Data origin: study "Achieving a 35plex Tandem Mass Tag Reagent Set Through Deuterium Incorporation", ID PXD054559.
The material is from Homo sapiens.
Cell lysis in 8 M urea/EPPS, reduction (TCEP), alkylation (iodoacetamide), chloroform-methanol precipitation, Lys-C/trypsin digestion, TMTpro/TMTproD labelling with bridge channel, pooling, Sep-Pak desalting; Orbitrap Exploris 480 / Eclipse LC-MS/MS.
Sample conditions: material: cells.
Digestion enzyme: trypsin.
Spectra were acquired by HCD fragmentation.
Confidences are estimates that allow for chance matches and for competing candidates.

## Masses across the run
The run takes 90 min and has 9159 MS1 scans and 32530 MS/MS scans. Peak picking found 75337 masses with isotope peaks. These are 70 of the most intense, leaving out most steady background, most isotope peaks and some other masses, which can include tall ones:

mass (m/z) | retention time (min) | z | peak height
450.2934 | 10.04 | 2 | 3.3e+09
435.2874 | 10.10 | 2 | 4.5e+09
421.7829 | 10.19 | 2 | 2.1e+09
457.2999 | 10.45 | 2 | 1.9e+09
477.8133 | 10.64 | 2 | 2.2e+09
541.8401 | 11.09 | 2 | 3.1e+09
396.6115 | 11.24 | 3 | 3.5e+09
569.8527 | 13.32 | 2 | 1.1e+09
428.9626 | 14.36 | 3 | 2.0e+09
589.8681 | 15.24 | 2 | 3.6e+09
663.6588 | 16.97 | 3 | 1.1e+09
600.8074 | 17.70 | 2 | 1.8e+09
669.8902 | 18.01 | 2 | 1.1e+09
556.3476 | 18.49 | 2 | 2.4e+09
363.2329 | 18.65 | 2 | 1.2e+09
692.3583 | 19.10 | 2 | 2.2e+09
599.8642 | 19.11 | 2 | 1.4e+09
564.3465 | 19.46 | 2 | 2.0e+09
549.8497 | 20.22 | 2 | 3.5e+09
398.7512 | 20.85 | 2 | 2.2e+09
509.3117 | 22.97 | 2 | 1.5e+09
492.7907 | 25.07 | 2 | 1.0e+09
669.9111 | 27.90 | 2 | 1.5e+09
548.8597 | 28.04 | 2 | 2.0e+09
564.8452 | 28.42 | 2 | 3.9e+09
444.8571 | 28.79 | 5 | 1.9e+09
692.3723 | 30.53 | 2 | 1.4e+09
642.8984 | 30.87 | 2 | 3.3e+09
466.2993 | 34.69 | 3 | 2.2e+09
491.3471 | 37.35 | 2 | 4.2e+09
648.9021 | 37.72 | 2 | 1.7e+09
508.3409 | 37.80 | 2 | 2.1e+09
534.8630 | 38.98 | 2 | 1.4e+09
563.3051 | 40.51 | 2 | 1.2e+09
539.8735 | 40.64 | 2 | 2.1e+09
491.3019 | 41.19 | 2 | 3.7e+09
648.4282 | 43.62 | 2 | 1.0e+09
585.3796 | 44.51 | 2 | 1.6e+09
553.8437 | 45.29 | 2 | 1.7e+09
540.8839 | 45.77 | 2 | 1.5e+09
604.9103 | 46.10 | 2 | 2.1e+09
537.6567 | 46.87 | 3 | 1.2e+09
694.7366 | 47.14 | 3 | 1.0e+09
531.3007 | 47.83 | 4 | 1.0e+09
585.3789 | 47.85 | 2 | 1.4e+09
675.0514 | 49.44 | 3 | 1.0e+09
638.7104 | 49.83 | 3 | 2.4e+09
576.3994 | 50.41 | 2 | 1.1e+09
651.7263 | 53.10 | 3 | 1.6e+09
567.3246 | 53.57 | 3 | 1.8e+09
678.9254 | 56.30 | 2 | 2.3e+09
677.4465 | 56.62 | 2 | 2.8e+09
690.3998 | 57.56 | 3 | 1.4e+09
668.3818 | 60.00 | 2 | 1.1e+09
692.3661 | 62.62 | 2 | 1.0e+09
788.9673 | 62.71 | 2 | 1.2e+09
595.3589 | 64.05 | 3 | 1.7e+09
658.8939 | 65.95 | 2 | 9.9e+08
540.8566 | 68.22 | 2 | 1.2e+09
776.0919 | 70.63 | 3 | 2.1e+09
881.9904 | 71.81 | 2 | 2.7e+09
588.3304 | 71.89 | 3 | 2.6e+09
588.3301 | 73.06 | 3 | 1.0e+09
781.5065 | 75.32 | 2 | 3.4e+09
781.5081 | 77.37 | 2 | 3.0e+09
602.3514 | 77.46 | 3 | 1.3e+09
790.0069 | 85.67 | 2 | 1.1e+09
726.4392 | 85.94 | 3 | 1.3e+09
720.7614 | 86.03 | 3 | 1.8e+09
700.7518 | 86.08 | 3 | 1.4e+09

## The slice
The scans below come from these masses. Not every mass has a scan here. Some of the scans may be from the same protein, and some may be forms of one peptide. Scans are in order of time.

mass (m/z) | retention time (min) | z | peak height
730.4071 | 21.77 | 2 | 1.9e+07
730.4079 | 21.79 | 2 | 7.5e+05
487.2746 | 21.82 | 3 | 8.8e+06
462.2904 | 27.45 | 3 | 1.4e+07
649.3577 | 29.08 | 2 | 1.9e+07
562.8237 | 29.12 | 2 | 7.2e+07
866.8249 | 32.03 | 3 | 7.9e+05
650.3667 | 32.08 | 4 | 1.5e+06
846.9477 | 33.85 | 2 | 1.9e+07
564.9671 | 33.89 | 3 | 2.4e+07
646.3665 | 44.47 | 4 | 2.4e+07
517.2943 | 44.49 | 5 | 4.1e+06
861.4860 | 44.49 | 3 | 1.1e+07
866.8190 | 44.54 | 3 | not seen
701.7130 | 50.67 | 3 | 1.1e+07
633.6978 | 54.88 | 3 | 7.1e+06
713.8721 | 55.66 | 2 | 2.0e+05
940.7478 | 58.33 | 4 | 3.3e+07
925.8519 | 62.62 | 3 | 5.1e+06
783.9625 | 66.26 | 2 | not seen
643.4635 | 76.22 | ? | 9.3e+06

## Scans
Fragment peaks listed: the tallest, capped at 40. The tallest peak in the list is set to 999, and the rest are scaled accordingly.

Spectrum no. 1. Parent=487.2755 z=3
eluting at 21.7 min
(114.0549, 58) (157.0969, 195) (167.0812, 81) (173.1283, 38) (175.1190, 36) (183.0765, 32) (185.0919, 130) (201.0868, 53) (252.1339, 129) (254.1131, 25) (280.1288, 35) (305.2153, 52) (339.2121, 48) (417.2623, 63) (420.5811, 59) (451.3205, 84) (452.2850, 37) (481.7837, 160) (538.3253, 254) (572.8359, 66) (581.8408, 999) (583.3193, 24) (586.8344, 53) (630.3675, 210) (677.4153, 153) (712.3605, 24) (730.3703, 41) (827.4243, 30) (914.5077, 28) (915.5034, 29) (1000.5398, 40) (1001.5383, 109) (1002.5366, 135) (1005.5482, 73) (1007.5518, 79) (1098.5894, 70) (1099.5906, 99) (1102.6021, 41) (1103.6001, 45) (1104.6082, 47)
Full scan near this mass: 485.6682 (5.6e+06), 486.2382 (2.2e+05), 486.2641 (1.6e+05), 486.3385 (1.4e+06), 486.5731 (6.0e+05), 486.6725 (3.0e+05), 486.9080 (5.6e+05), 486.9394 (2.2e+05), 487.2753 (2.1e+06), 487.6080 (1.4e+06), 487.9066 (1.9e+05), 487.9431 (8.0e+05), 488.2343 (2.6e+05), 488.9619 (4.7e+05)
Candidates:
1. [Acetyl]-ASPSLERPEK[TMTpro] 99%
Marked peaks: b(1) 114.05, internal SP-28 157.10, internal SP-18 167.08, b(2)-18 183.08, internal SP 185.09, b(2) 201.09, b(3)-18 280.13, intact tag 305.22, y(3)^2 339.21, y(4)^2 417.26, y(8)^3 420.58, y(1) 451.32, y(5)^2 481.78, y(6)^2 538.33, y(7)-18^2 572.84, y(7)^2 581.84, internal PSLER 583.32, y(8)^2 630.37, y(3) 677.42

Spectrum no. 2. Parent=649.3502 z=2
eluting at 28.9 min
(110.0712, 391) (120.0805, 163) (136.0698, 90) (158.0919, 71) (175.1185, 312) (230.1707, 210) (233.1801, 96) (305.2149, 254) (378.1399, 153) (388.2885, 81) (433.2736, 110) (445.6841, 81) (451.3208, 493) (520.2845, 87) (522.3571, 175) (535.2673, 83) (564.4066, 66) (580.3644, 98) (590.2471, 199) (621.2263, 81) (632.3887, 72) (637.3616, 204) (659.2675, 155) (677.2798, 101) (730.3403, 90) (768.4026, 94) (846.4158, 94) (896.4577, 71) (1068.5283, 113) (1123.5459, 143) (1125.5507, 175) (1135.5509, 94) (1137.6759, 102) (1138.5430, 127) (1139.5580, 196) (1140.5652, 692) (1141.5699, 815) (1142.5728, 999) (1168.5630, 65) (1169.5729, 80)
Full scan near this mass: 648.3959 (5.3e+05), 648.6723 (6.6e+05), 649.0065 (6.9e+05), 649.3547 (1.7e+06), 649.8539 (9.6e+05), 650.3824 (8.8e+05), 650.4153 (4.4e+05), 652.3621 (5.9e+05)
Candidates:
1. [TMTpro]-FGQMQQVR 90%
Marked peaks: immonium F 120.08, y(1)-17 158.09, y(1) 175.12, intact tag 305.21, b(3) 637.36, b(4) 768.40, y(7) 846.42, b(5) 896.46

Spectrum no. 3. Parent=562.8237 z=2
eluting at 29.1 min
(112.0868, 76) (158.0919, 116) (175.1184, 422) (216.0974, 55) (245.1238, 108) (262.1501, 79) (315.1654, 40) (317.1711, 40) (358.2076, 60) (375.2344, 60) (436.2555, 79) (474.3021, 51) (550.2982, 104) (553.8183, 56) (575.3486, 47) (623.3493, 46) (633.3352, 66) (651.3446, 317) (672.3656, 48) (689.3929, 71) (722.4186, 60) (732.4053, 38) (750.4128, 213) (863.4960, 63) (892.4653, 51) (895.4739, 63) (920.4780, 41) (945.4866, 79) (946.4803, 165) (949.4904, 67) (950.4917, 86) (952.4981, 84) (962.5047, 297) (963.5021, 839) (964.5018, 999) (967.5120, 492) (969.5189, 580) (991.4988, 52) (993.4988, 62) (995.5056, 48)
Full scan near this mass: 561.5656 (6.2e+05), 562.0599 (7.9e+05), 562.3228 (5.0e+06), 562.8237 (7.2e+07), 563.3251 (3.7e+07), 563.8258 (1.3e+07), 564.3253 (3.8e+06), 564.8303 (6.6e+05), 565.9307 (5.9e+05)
Candidates:
1. [TMTpro]-MNTVLSR 99%
Marked peaks: immonium R-17 112.09, y(1)-17 158.09, y(1) 175.12, y(2)-17 245.12, y(2) 262.15, internal NTV 315.17, y(3)-17 358.21, y(3) 375.23, b(1) 436.26, y(4) 474.30, b(2) 550.30, parent-18^2 553.82, y(5) 575.35, a(3) 623.35, b(3)-18 633.34, b(3) 651.34, y(6)-17 672.37, y(6) 689.39, a(4) 722.42, b(4)-18 732.41, b(4) 750.41, b(5) 863.50

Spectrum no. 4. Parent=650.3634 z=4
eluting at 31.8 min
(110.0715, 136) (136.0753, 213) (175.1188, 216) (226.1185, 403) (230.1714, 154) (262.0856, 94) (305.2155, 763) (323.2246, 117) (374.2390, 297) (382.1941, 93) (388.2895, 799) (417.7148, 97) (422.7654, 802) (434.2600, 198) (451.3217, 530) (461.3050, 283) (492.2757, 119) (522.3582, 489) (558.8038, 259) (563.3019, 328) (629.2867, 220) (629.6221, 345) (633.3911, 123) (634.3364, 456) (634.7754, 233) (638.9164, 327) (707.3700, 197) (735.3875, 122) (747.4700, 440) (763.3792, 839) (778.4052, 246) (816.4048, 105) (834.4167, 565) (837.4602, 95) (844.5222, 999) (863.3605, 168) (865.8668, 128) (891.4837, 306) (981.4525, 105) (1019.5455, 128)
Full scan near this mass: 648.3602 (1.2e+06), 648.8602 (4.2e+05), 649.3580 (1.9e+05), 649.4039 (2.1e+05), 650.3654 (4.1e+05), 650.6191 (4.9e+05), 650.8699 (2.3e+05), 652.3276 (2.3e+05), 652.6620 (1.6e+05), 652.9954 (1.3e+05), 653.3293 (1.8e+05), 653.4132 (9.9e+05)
Candidates:
1. [TMTpro]-EEAEAM[Oxidation]NNLK[TMTpro]PPQAK[TMTpro] 99%
Marked peaks: internal PQ 226.12, internal M[Oxidation]N 262.09, intact tag 305.22, y(4)^2 374.24, y(5)^2 422.77, b(1) 434.26, y(1) 451.32, y(2) 522.36, b(2) 563.30, y(3)-17 633.39, b(3) 634.34, y(6)^2 638.92, a(4) 735.39, y(4) 747.47, b(4) 763.38, b(5)-18 816.40, b(5) 834.42, y(5) 844.52, b(6) 981.45

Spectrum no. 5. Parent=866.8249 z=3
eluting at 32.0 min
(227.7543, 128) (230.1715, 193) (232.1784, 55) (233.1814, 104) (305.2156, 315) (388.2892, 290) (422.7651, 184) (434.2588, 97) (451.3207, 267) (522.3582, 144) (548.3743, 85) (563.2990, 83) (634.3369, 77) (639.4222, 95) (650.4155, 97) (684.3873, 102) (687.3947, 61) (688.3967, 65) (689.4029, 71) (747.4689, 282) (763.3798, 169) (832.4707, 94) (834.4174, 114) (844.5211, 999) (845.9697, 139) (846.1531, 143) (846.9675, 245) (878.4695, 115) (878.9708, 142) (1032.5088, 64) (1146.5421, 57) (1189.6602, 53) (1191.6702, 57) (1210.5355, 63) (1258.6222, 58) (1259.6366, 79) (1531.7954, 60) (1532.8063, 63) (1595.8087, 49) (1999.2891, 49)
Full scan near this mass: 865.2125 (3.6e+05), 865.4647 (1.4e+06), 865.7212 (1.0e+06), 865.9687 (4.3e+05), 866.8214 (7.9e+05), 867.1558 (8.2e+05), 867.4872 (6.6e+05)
The same neutral mass as scan 4, at another charge and at about the same time. Shared peaks include that scan's b(3), b(4), b(5), y(1), y(2), y(4), y(5) and y(5)^2.
Candidates:
1. [TMTpro]-EEAEAM[Oxidation]NNLK[TMTpro]PPQAK[TMTpro] 90%
Marked peaks: intact tag 305.22, y(5)^2 422.77, b(1) 434.26, y(1) 451.32, y(2) 522.36, b(2) 563.30, b(3) 634.34, y(3) 650.42, y(4) 747.47, b(4) 763.38, b(5) 834.42, y(5) 844.52, b(9)-64 1258.62, b(9)-64 isotope 1259.64

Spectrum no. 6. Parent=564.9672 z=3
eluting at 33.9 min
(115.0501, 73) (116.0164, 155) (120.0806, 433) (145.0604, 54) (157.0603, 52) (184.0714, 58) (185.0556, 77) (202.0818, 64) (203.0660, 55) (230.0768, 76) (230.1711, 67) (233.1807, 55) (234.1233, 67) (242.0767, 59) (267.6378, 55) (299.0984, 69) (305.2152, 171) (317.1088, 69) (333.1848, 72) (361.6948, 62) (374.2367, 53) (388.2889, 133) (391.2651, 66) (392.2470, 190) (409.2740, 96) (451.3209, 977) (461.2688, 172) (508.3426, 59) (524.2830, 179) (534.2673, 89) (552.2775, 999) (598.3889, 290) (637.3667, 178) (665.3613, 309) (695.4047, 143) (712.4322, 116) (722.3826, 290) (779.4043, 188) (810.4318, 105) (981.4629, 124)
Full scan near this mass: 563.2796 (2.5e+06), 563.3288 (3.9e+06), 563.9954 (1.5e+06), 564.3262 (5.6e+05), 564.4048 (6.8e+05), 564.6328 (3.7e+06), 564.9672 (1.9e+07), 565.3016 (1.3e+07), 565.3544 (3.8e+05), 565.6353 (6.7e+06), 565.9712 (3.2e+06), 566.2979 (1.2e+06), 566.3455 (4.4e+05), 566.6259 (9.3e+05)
Candidates:
1. [TMTpro]-SC[Carbamidomethyl]LGGSDNFK[TMTpro] 99%
Marked peaks: internal GG 115.05, immonium F 120.08, internal GS 145.06, internal GGS-18 184.07, internal SD-18 185.06, internal GGS 202.08, internal SD 203.07, internal DN 230.08, internal SDN-18 299.10, intact tag 305.22, internal SDN 317.11, b(1) 392.25, y(1) 451.32, a(2) 524.28, b(2)-18 534.27, b(2) 552.28, y(2) 598.39, a(3) 637.37, b(3) 665.36, y(3)-17 695.40, y(3) 712.43, b(4) 722.38, b(5) 779.40, y(4)-17 810.43, b(7) 981.46

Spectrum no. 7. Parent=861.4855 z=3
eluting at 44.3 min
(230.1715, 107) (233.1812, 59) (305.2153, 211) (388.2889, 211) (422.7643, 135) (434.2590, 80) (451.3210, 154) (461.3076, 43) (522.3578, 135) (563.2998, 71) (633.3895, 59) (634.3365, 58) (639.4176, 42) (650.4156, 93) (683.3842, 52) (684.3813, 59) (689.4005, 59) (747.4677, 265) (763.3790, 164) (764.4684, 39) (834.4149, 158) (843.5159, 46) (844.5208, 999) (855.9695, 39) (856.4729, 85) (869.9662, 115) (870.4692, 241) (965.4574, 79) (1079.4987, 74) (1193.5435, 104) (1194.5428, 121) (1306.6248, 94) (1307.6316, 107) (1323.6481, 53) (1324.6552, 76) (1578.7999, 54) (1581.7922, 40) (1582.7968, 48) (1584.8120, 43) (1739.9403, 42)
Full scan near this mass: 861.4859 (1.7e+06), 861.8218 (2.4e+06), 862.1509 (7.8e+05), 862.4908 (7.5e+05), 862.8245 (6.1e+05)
Relative to scan 4, the neutral mass is about 15.99 Da lighter. Shared peaks include scan 4's b(3), b(4), b(5), y(1), y(2), y(4), y(5) and y(5)^2. Shifted by that mass: scan 4's b(6) to 965.46.
Candidates:
1. [TMTpro]-EEAEAMNNLK[TMTpro]PPQAK[TMTpro] 99%
Marked peaks: intact tag 305.22, y(5)^2 422.76, b(1) 434.26, y(1) 451.32, y(2) 522.36, b(2) 563.30, y(3)-17 633.39, b(3) 634.34, y(3) 650.42, y(4) 747.47, b(4) 763.38, b(5) 834.41, y(5) 844.52, b(10)^2 869.97, b(6) 965.46, b(7) 1079.50, b(8) 1193.54, b(8) isotope 1194.54, b(9) 1306.62, b(9) isotope 1307.63

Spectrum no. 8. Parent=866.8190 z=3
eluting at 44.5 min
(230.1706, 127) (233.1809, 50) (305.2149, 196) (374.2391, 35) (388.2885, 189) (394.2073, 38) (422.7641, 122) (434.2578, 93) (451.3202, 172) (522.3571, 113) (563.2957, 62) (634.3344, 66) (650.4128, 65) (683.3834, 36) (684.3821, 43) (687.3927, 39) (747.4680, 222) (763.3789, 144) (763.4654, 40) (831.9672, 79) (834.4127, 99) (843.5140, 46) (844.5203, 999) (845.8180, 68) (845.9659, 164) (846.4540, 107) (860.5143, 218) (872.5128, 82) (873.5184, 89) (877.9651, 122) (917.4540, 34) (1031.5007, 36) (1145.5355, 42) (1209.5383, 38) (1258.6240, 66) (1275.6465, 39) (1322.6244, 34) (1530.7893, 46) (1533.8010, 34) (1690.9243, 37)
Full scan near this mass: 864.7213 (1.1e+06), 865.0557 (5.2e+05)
Same neutral mass as scan 4, in a different charge state, but 13 min later. Shared peaks include that scan's b(4), b(5), y(1), y(2), y(4), y(4)^2, y(5) and y(5)^2.
Candidates:
1. [TMTpro]-EEAEAM[Oxidation]NNLK[TMTpro]PPQAK[TMTpro] 99%
Marked peaks: intact tag 305.21, y(4)^2 374.24, internal PPQA 394.21, y(5)^2 422.76, b(1) 434.26, y(1) 451.32, y(2) 522.36, b(2) 563.30, b(3) 634.33, y(3) 650.41, y(4) 747.47, b(4) 763.38, b(5) 834.41, y(5) 844.52, b(10)^2 877.97, b(6)-64 917.45, b(7)-64 1031.50, b(8)-64 1145.54, b(8) 1209.54, b(9)-64 1258.62, b(9) 1322.62, b(10)-64 1690.92

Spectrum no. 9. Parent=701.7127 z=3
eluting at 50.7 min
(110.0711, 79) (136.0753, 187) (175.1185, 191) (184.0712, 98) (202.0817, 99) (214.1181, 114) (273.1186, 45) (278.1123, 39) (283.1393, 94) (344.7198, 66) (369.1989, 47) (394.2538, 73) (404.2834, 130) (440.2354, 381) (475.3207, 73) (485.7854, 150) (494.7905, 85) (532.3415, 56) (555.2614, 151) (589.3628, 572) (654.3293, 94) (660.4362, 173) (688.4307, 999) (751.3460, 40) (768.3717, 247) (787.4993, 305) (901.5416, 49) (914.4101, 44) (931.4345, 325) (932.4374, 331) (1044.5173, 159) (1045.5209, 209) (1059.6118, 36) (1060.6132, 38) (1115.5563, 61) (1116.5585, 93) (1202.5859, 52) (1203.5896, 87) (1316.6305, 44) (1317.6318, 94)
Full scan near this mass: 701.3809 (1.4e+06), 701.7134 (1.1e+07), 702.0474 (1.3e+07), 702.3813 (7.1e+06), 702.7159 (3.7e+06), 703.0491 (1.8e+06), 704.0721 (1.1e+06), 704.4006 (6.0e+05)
Candidates:
1. [TMTpro]-VAGGVVNSALYNVDAGHR 99%
Marked peaks: immonium H 110.07, immonium Y 136.08, y(1) 175.12, internal NS-18 184.07, internal NS 202.08, internal VN 214.12, internal NSA 273.12, internal YN 278.11, y(3) 369.20, b(1) 404.28, y(4) 440.24, b(2) 475.32, b(3) 532.34, y(5) 555.26, b(4) 589.36, y(6) 654.33, a(5) 660.44, b(5) 688.43, y(7)-17 751.35, y(7) 768.37, b(6) 787.50, b(7) 901.54, y(8)-17 914.41, y(8) 931.43, y(8) isotope 932.44, y(9) 1044.52, b(9) 1059.61, b(9) isotope 1060.61, y(10) 1115.56, y(11) 1202.59, y(12) 1316.63

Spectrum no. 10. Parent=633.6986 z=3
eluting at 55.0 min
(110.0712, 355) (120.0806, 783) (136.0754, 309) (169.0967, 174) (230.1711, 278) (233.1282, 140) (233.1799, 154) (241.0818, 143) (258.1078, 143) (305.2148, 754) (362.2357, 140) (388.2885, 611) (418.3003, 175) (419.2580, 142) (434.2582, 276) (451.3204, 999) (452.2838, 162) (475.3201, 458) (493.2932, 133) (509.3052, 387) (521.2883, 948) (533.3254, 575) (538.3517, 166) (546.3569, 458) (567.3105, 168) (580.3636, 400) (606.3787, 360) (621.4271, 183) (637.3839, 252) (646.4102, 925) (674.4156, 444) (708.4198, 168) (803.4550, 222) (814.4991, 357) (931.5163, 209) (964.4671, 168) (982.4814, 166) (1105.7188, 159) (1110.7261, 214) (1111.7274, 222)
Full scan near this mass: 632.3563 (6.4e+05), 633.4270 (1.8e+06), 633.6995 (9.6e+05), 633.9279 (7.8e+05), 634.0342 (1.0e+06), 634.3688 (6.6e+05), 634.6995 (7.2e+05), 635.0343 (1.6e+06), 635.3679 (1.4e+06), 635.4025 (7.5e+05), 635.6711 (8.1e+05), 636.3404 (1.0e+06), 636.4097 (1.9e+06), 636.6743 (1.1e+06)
Candidates:
1. [TMTpro]-GIAQEQLFQEK[TMTpro] 99%
Marked peaks: immonium F 120.08, intact tag 305.21, b(1) 362.24, y(1) 451.32, b(2) 475.32, b(3) 546.36, y(2) 580.36, b(4) 674.42, y(3) 708.42, b(5) 803.46, b(6) 931.52

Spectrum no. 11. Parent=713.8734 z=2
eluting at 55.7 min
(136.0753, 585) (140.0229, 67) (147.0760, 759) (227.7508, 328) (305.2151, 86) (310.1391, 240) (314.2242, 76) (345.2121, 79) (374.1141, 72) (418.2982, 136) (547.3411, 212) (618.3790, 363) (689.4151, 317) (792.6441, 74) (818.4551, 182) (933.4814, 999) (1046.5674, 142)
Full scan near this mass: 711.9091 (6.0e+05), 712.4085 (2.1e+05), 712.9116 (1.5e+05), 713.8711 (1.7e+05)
Candidates:
1. [TMTpro]-LEAAEDIAYQ 99%
Marked peaks: immonium Y 136.08, y(1) 147.08, intact tag 305.22, y(2) 310.14, b(1) 418.30, b(2) 547.34, b(3) 618.38, b(4) 689.42, b(5) 818.46, b(6) 933.48, b(7) 1046.57

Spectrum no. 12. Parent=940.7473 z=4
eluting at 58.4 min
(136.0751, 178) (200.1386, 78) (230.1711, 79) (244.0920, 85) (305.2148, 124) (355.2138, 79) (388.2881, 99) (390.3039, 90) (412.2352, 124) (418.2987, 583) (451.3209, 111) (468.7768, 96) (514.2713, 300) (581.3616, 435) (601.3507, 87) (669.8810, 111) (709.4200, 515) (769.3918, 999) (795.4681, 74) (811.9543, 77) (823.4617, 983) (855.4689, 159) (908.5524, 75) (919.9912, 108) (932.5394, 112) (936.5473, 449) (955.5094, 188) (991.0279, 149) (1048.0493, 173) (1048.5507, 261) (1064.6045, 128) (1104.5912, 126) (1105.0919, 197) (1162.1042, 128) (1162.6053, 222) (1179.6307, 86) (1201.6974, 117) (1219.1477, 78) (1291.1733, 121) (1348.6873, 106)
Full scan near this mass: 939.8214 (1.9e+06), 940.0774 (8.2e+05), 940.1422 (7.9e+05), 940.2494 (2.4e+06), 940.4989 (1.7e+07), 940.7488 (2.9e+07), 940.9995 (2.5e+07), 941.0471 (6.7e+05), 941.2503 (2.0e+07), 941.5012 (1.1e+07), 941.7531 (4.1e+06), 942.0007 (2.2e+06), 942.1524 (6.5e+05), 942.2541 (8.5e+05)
Candidates:
1. [TMTpro]-IYQNIQDGSLDLNAAESGVQHK[TMTpro]PSAPQGGR picked at isotope +1 75%
2. [TMTpro]-IYQNIQDGSLDLN[Deamidated]AAESGVQHK[TMTpro]PSAPQGGR 10%
3. other 15%
Deamidation and a 13C precursor both add about 1 Da.
Marked peaks for the first candidate: immonium Y 136.08, internal QD 244.09, intact tag 305.21, a(1) 390.30, b(1) 418.30, y(5) 514.27, b(2) 581.36, y(9)^2 601.35, y(10)^2 669.88, b(3) 709.42, y(8) 769.39, a(4) 795.47, y(13)^2 811.95, b(4) 823.46, y(14)^2 855.47, a(5) 908.55, y(15)^2 919.99, b(5) 936.55, y(16)^2 955.51, y(17)^2 991.03, y(18)^2 1048.05, y(18)^2 isotope 1048.55, b(6) 1064.60, y(19)^2 1104.59, y(19)^2 isotope 1105.09, y(20)^2 1162.10, b(7)-17 1162.61, b(7) 1179.63, y(9) 1201.70

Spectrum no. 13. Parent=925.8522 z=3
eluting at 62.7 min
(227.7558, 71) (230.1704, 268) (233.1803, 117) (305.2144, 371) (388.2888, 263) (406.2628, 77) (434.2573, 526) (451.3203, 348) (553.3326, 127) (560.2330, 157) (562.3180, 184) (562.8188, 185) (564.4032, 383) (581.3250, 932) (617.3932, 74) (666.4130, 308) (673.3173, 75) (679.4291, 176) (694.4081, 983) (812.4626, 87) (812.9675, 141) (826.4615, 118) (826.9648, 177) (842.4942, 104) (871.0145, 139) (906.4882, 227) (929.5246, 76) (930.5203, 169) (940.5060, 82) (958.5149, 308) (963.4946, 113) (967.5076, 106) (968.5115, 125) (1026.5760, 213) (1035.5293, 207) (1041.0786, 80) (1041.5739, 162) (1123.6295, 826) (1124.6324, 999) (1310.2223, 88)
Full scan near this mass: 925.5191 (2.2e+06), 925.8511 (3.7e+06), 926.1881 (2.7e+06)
Candidates:
1. [TMTpro]-EFIPDEPSK[TMTpro]PPSYDIK[TMTpro] picked at isotope +1 99%
Marked peaks: intact tag 305.21, a(1) 406.26, b(1) 434.26, y(1) 451.32, a(2) 553.33, internal PPSYD 560.23, y(7)^2 562.32, y(7)^2 isotope 562.82, y(2) 564.40, b(2) 581.33, internal PSK[TMTpro] 617.39, a(3) 666.41, internal PPSYDI 673.32, y(3) 679.43, b(3) 694.41, b(9)^2 826.46, b(9)^2 isotope 826.96, y(4) 842.49, b(5) 906.49, y(5) 929.52, y(5) isotope 930.52, b(12)-17^2 958.51, y(6) 1026.58, b(6) 1035.53, y(13)^2 1041.08, y(13)^2 isotope 1041.57, y(7) 1123.63, y(7) isotope 1124.63

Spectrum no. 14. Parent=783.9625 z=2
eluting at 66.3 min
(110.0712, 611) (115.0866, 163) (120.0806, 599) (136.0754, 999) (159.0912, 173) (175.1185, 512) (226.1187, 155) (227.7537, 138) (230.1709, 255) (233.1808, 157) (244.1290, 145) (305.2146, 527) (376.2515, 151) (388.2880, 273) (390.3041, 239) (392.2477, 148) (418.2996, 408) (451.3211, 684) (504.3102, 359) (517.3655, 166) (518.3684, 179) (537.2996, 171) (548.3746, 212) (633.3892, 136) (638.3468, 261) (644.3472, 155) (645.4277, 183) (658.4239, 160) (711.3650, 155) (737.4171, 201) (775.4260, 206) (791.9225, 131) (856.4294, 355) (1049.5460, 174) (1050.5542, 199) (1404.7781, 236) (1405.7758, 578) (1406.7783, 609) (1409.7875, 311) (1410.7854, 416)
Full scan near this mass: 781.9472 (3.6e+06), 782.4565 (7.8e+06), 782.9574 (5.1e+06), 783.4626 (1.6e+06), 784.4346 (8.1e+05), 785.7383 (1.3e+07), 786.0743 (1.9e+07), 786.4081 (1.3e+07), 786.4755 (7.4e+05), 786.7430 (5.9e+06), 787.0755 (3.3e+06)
Candidates: not identified

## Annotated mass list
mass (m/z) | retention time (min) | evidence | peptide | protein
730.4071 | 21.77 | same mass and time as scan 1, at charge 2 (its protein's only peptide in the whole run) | [Acetyl]-ASPSLERPEK[TMTpro] | KRR1 (rests on one peptide)
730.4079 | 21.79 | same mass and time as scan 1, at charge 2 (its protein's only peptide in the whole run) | [Acetyl]-ASPSLERPEK[TMTpro] | KRR1 (rests on one peptide)
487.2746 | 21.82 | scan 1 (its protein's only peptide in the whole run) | [Acetyl]-ASPSLERPEK[TMTpro] | KRR1 (rests on one peptide)
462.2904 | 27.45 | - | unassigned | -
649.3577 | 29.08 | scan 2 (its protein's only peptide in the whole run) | [TMTpro]-FGQMQQVR | ALX4 (rests on one peptide)
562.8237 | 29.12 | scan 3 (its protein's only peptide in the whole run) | [TMTpro]-MNTVLSR | SPCS3 (rests on one peptide)
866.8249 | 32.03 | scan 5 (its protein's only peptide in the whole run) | [TMTpro]-EEAEAM[Oxidation]NNLK[TMTpro]PPQAK[TMTpro] | C2orf49 (rests on one peptide)
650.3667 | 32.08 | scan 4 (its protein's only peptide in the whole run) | [TMTpro]-EEAEAM[Oxidation]NNLK[TMTpro]PPQAK[TMTpro] | C2orf49 (rests on one peptide)
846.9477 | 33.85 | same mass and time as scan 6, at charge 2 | [TMTpro]-SC[Carbamidomethyl]LGGSDNFK[TMTpro] | PTGES3
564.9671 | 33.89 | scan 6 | [TMTpro]-SC[Carbamidomethyl]LGGSDNFK[TMTpro] | PTGES3
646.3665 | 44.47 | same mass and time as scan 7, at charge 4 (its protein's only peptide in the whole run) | [TMTpro]-EEAEAMNNLK[TMTpro]PPQAK[TMTpro] | C2orf49 (rests on one peptide)
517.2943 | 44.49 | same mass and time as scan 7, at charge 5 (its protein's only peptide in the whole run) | [TMTpro]-EEAEAMNNLK[TMTpro]PPQAK[TMTpro] | C2orf49 (rests on one peptide)
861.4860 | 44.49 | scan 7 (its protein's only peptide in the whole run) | [TMTpro]-EEAEAMNNLK[TMTpro]PPQAK[TMTpro] | C2orf49 (rests on one peptide)
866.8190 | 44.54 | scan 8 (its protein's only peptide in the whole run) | [TMTpro]-EEAEAM[Oxidation]NNLK[TMTpro]PPQAK[TMTpro] | C2orf49 (rests on one peptide)
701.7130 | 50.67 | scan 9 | [TMTpro]-VAGGVVNSALYNVDAGHR | PHB1
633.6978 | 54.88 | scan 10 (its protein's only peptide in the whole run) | [TMTpro]-GIAQEQLFQEK[TMTpro] | USP54 (rests on one peptide)
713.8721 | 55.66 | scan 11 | [TMTpro]-LEAAEDIAYQ | PHB1
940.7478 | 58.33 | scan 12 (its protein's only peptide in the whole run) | [TMTpro]-IYQNIQDGSLDLNAAESGVQHK[TMTpro]PSAPQGGR picked at isotope +1 (uncertain) | RAB14 (rests on one peptide)
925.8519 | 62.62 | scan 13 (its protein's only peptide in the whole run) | [TMTpro]-EFIPDEPSK[TMTpro]PPSYDIK[TMTpro] picked at isotope +1 | USP54 (rests on one peptide)
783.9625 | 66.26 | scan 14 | unassigned | -
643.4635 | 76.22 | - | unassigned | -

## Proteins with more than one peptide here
- Scans 9 and 11: 2 peptides of Prohibitin 1 (PHB1, P35232). These scans cover residues 18-35 and 241-250 of its 272 residues.
- Scans 10 and 13: 2 peptides of Ubiquitin carboxyl-terminal hydrolase 54 (USP54, Q70EL1). These scans cover residues 612-627 and 1019-1029 of its 1684 residues.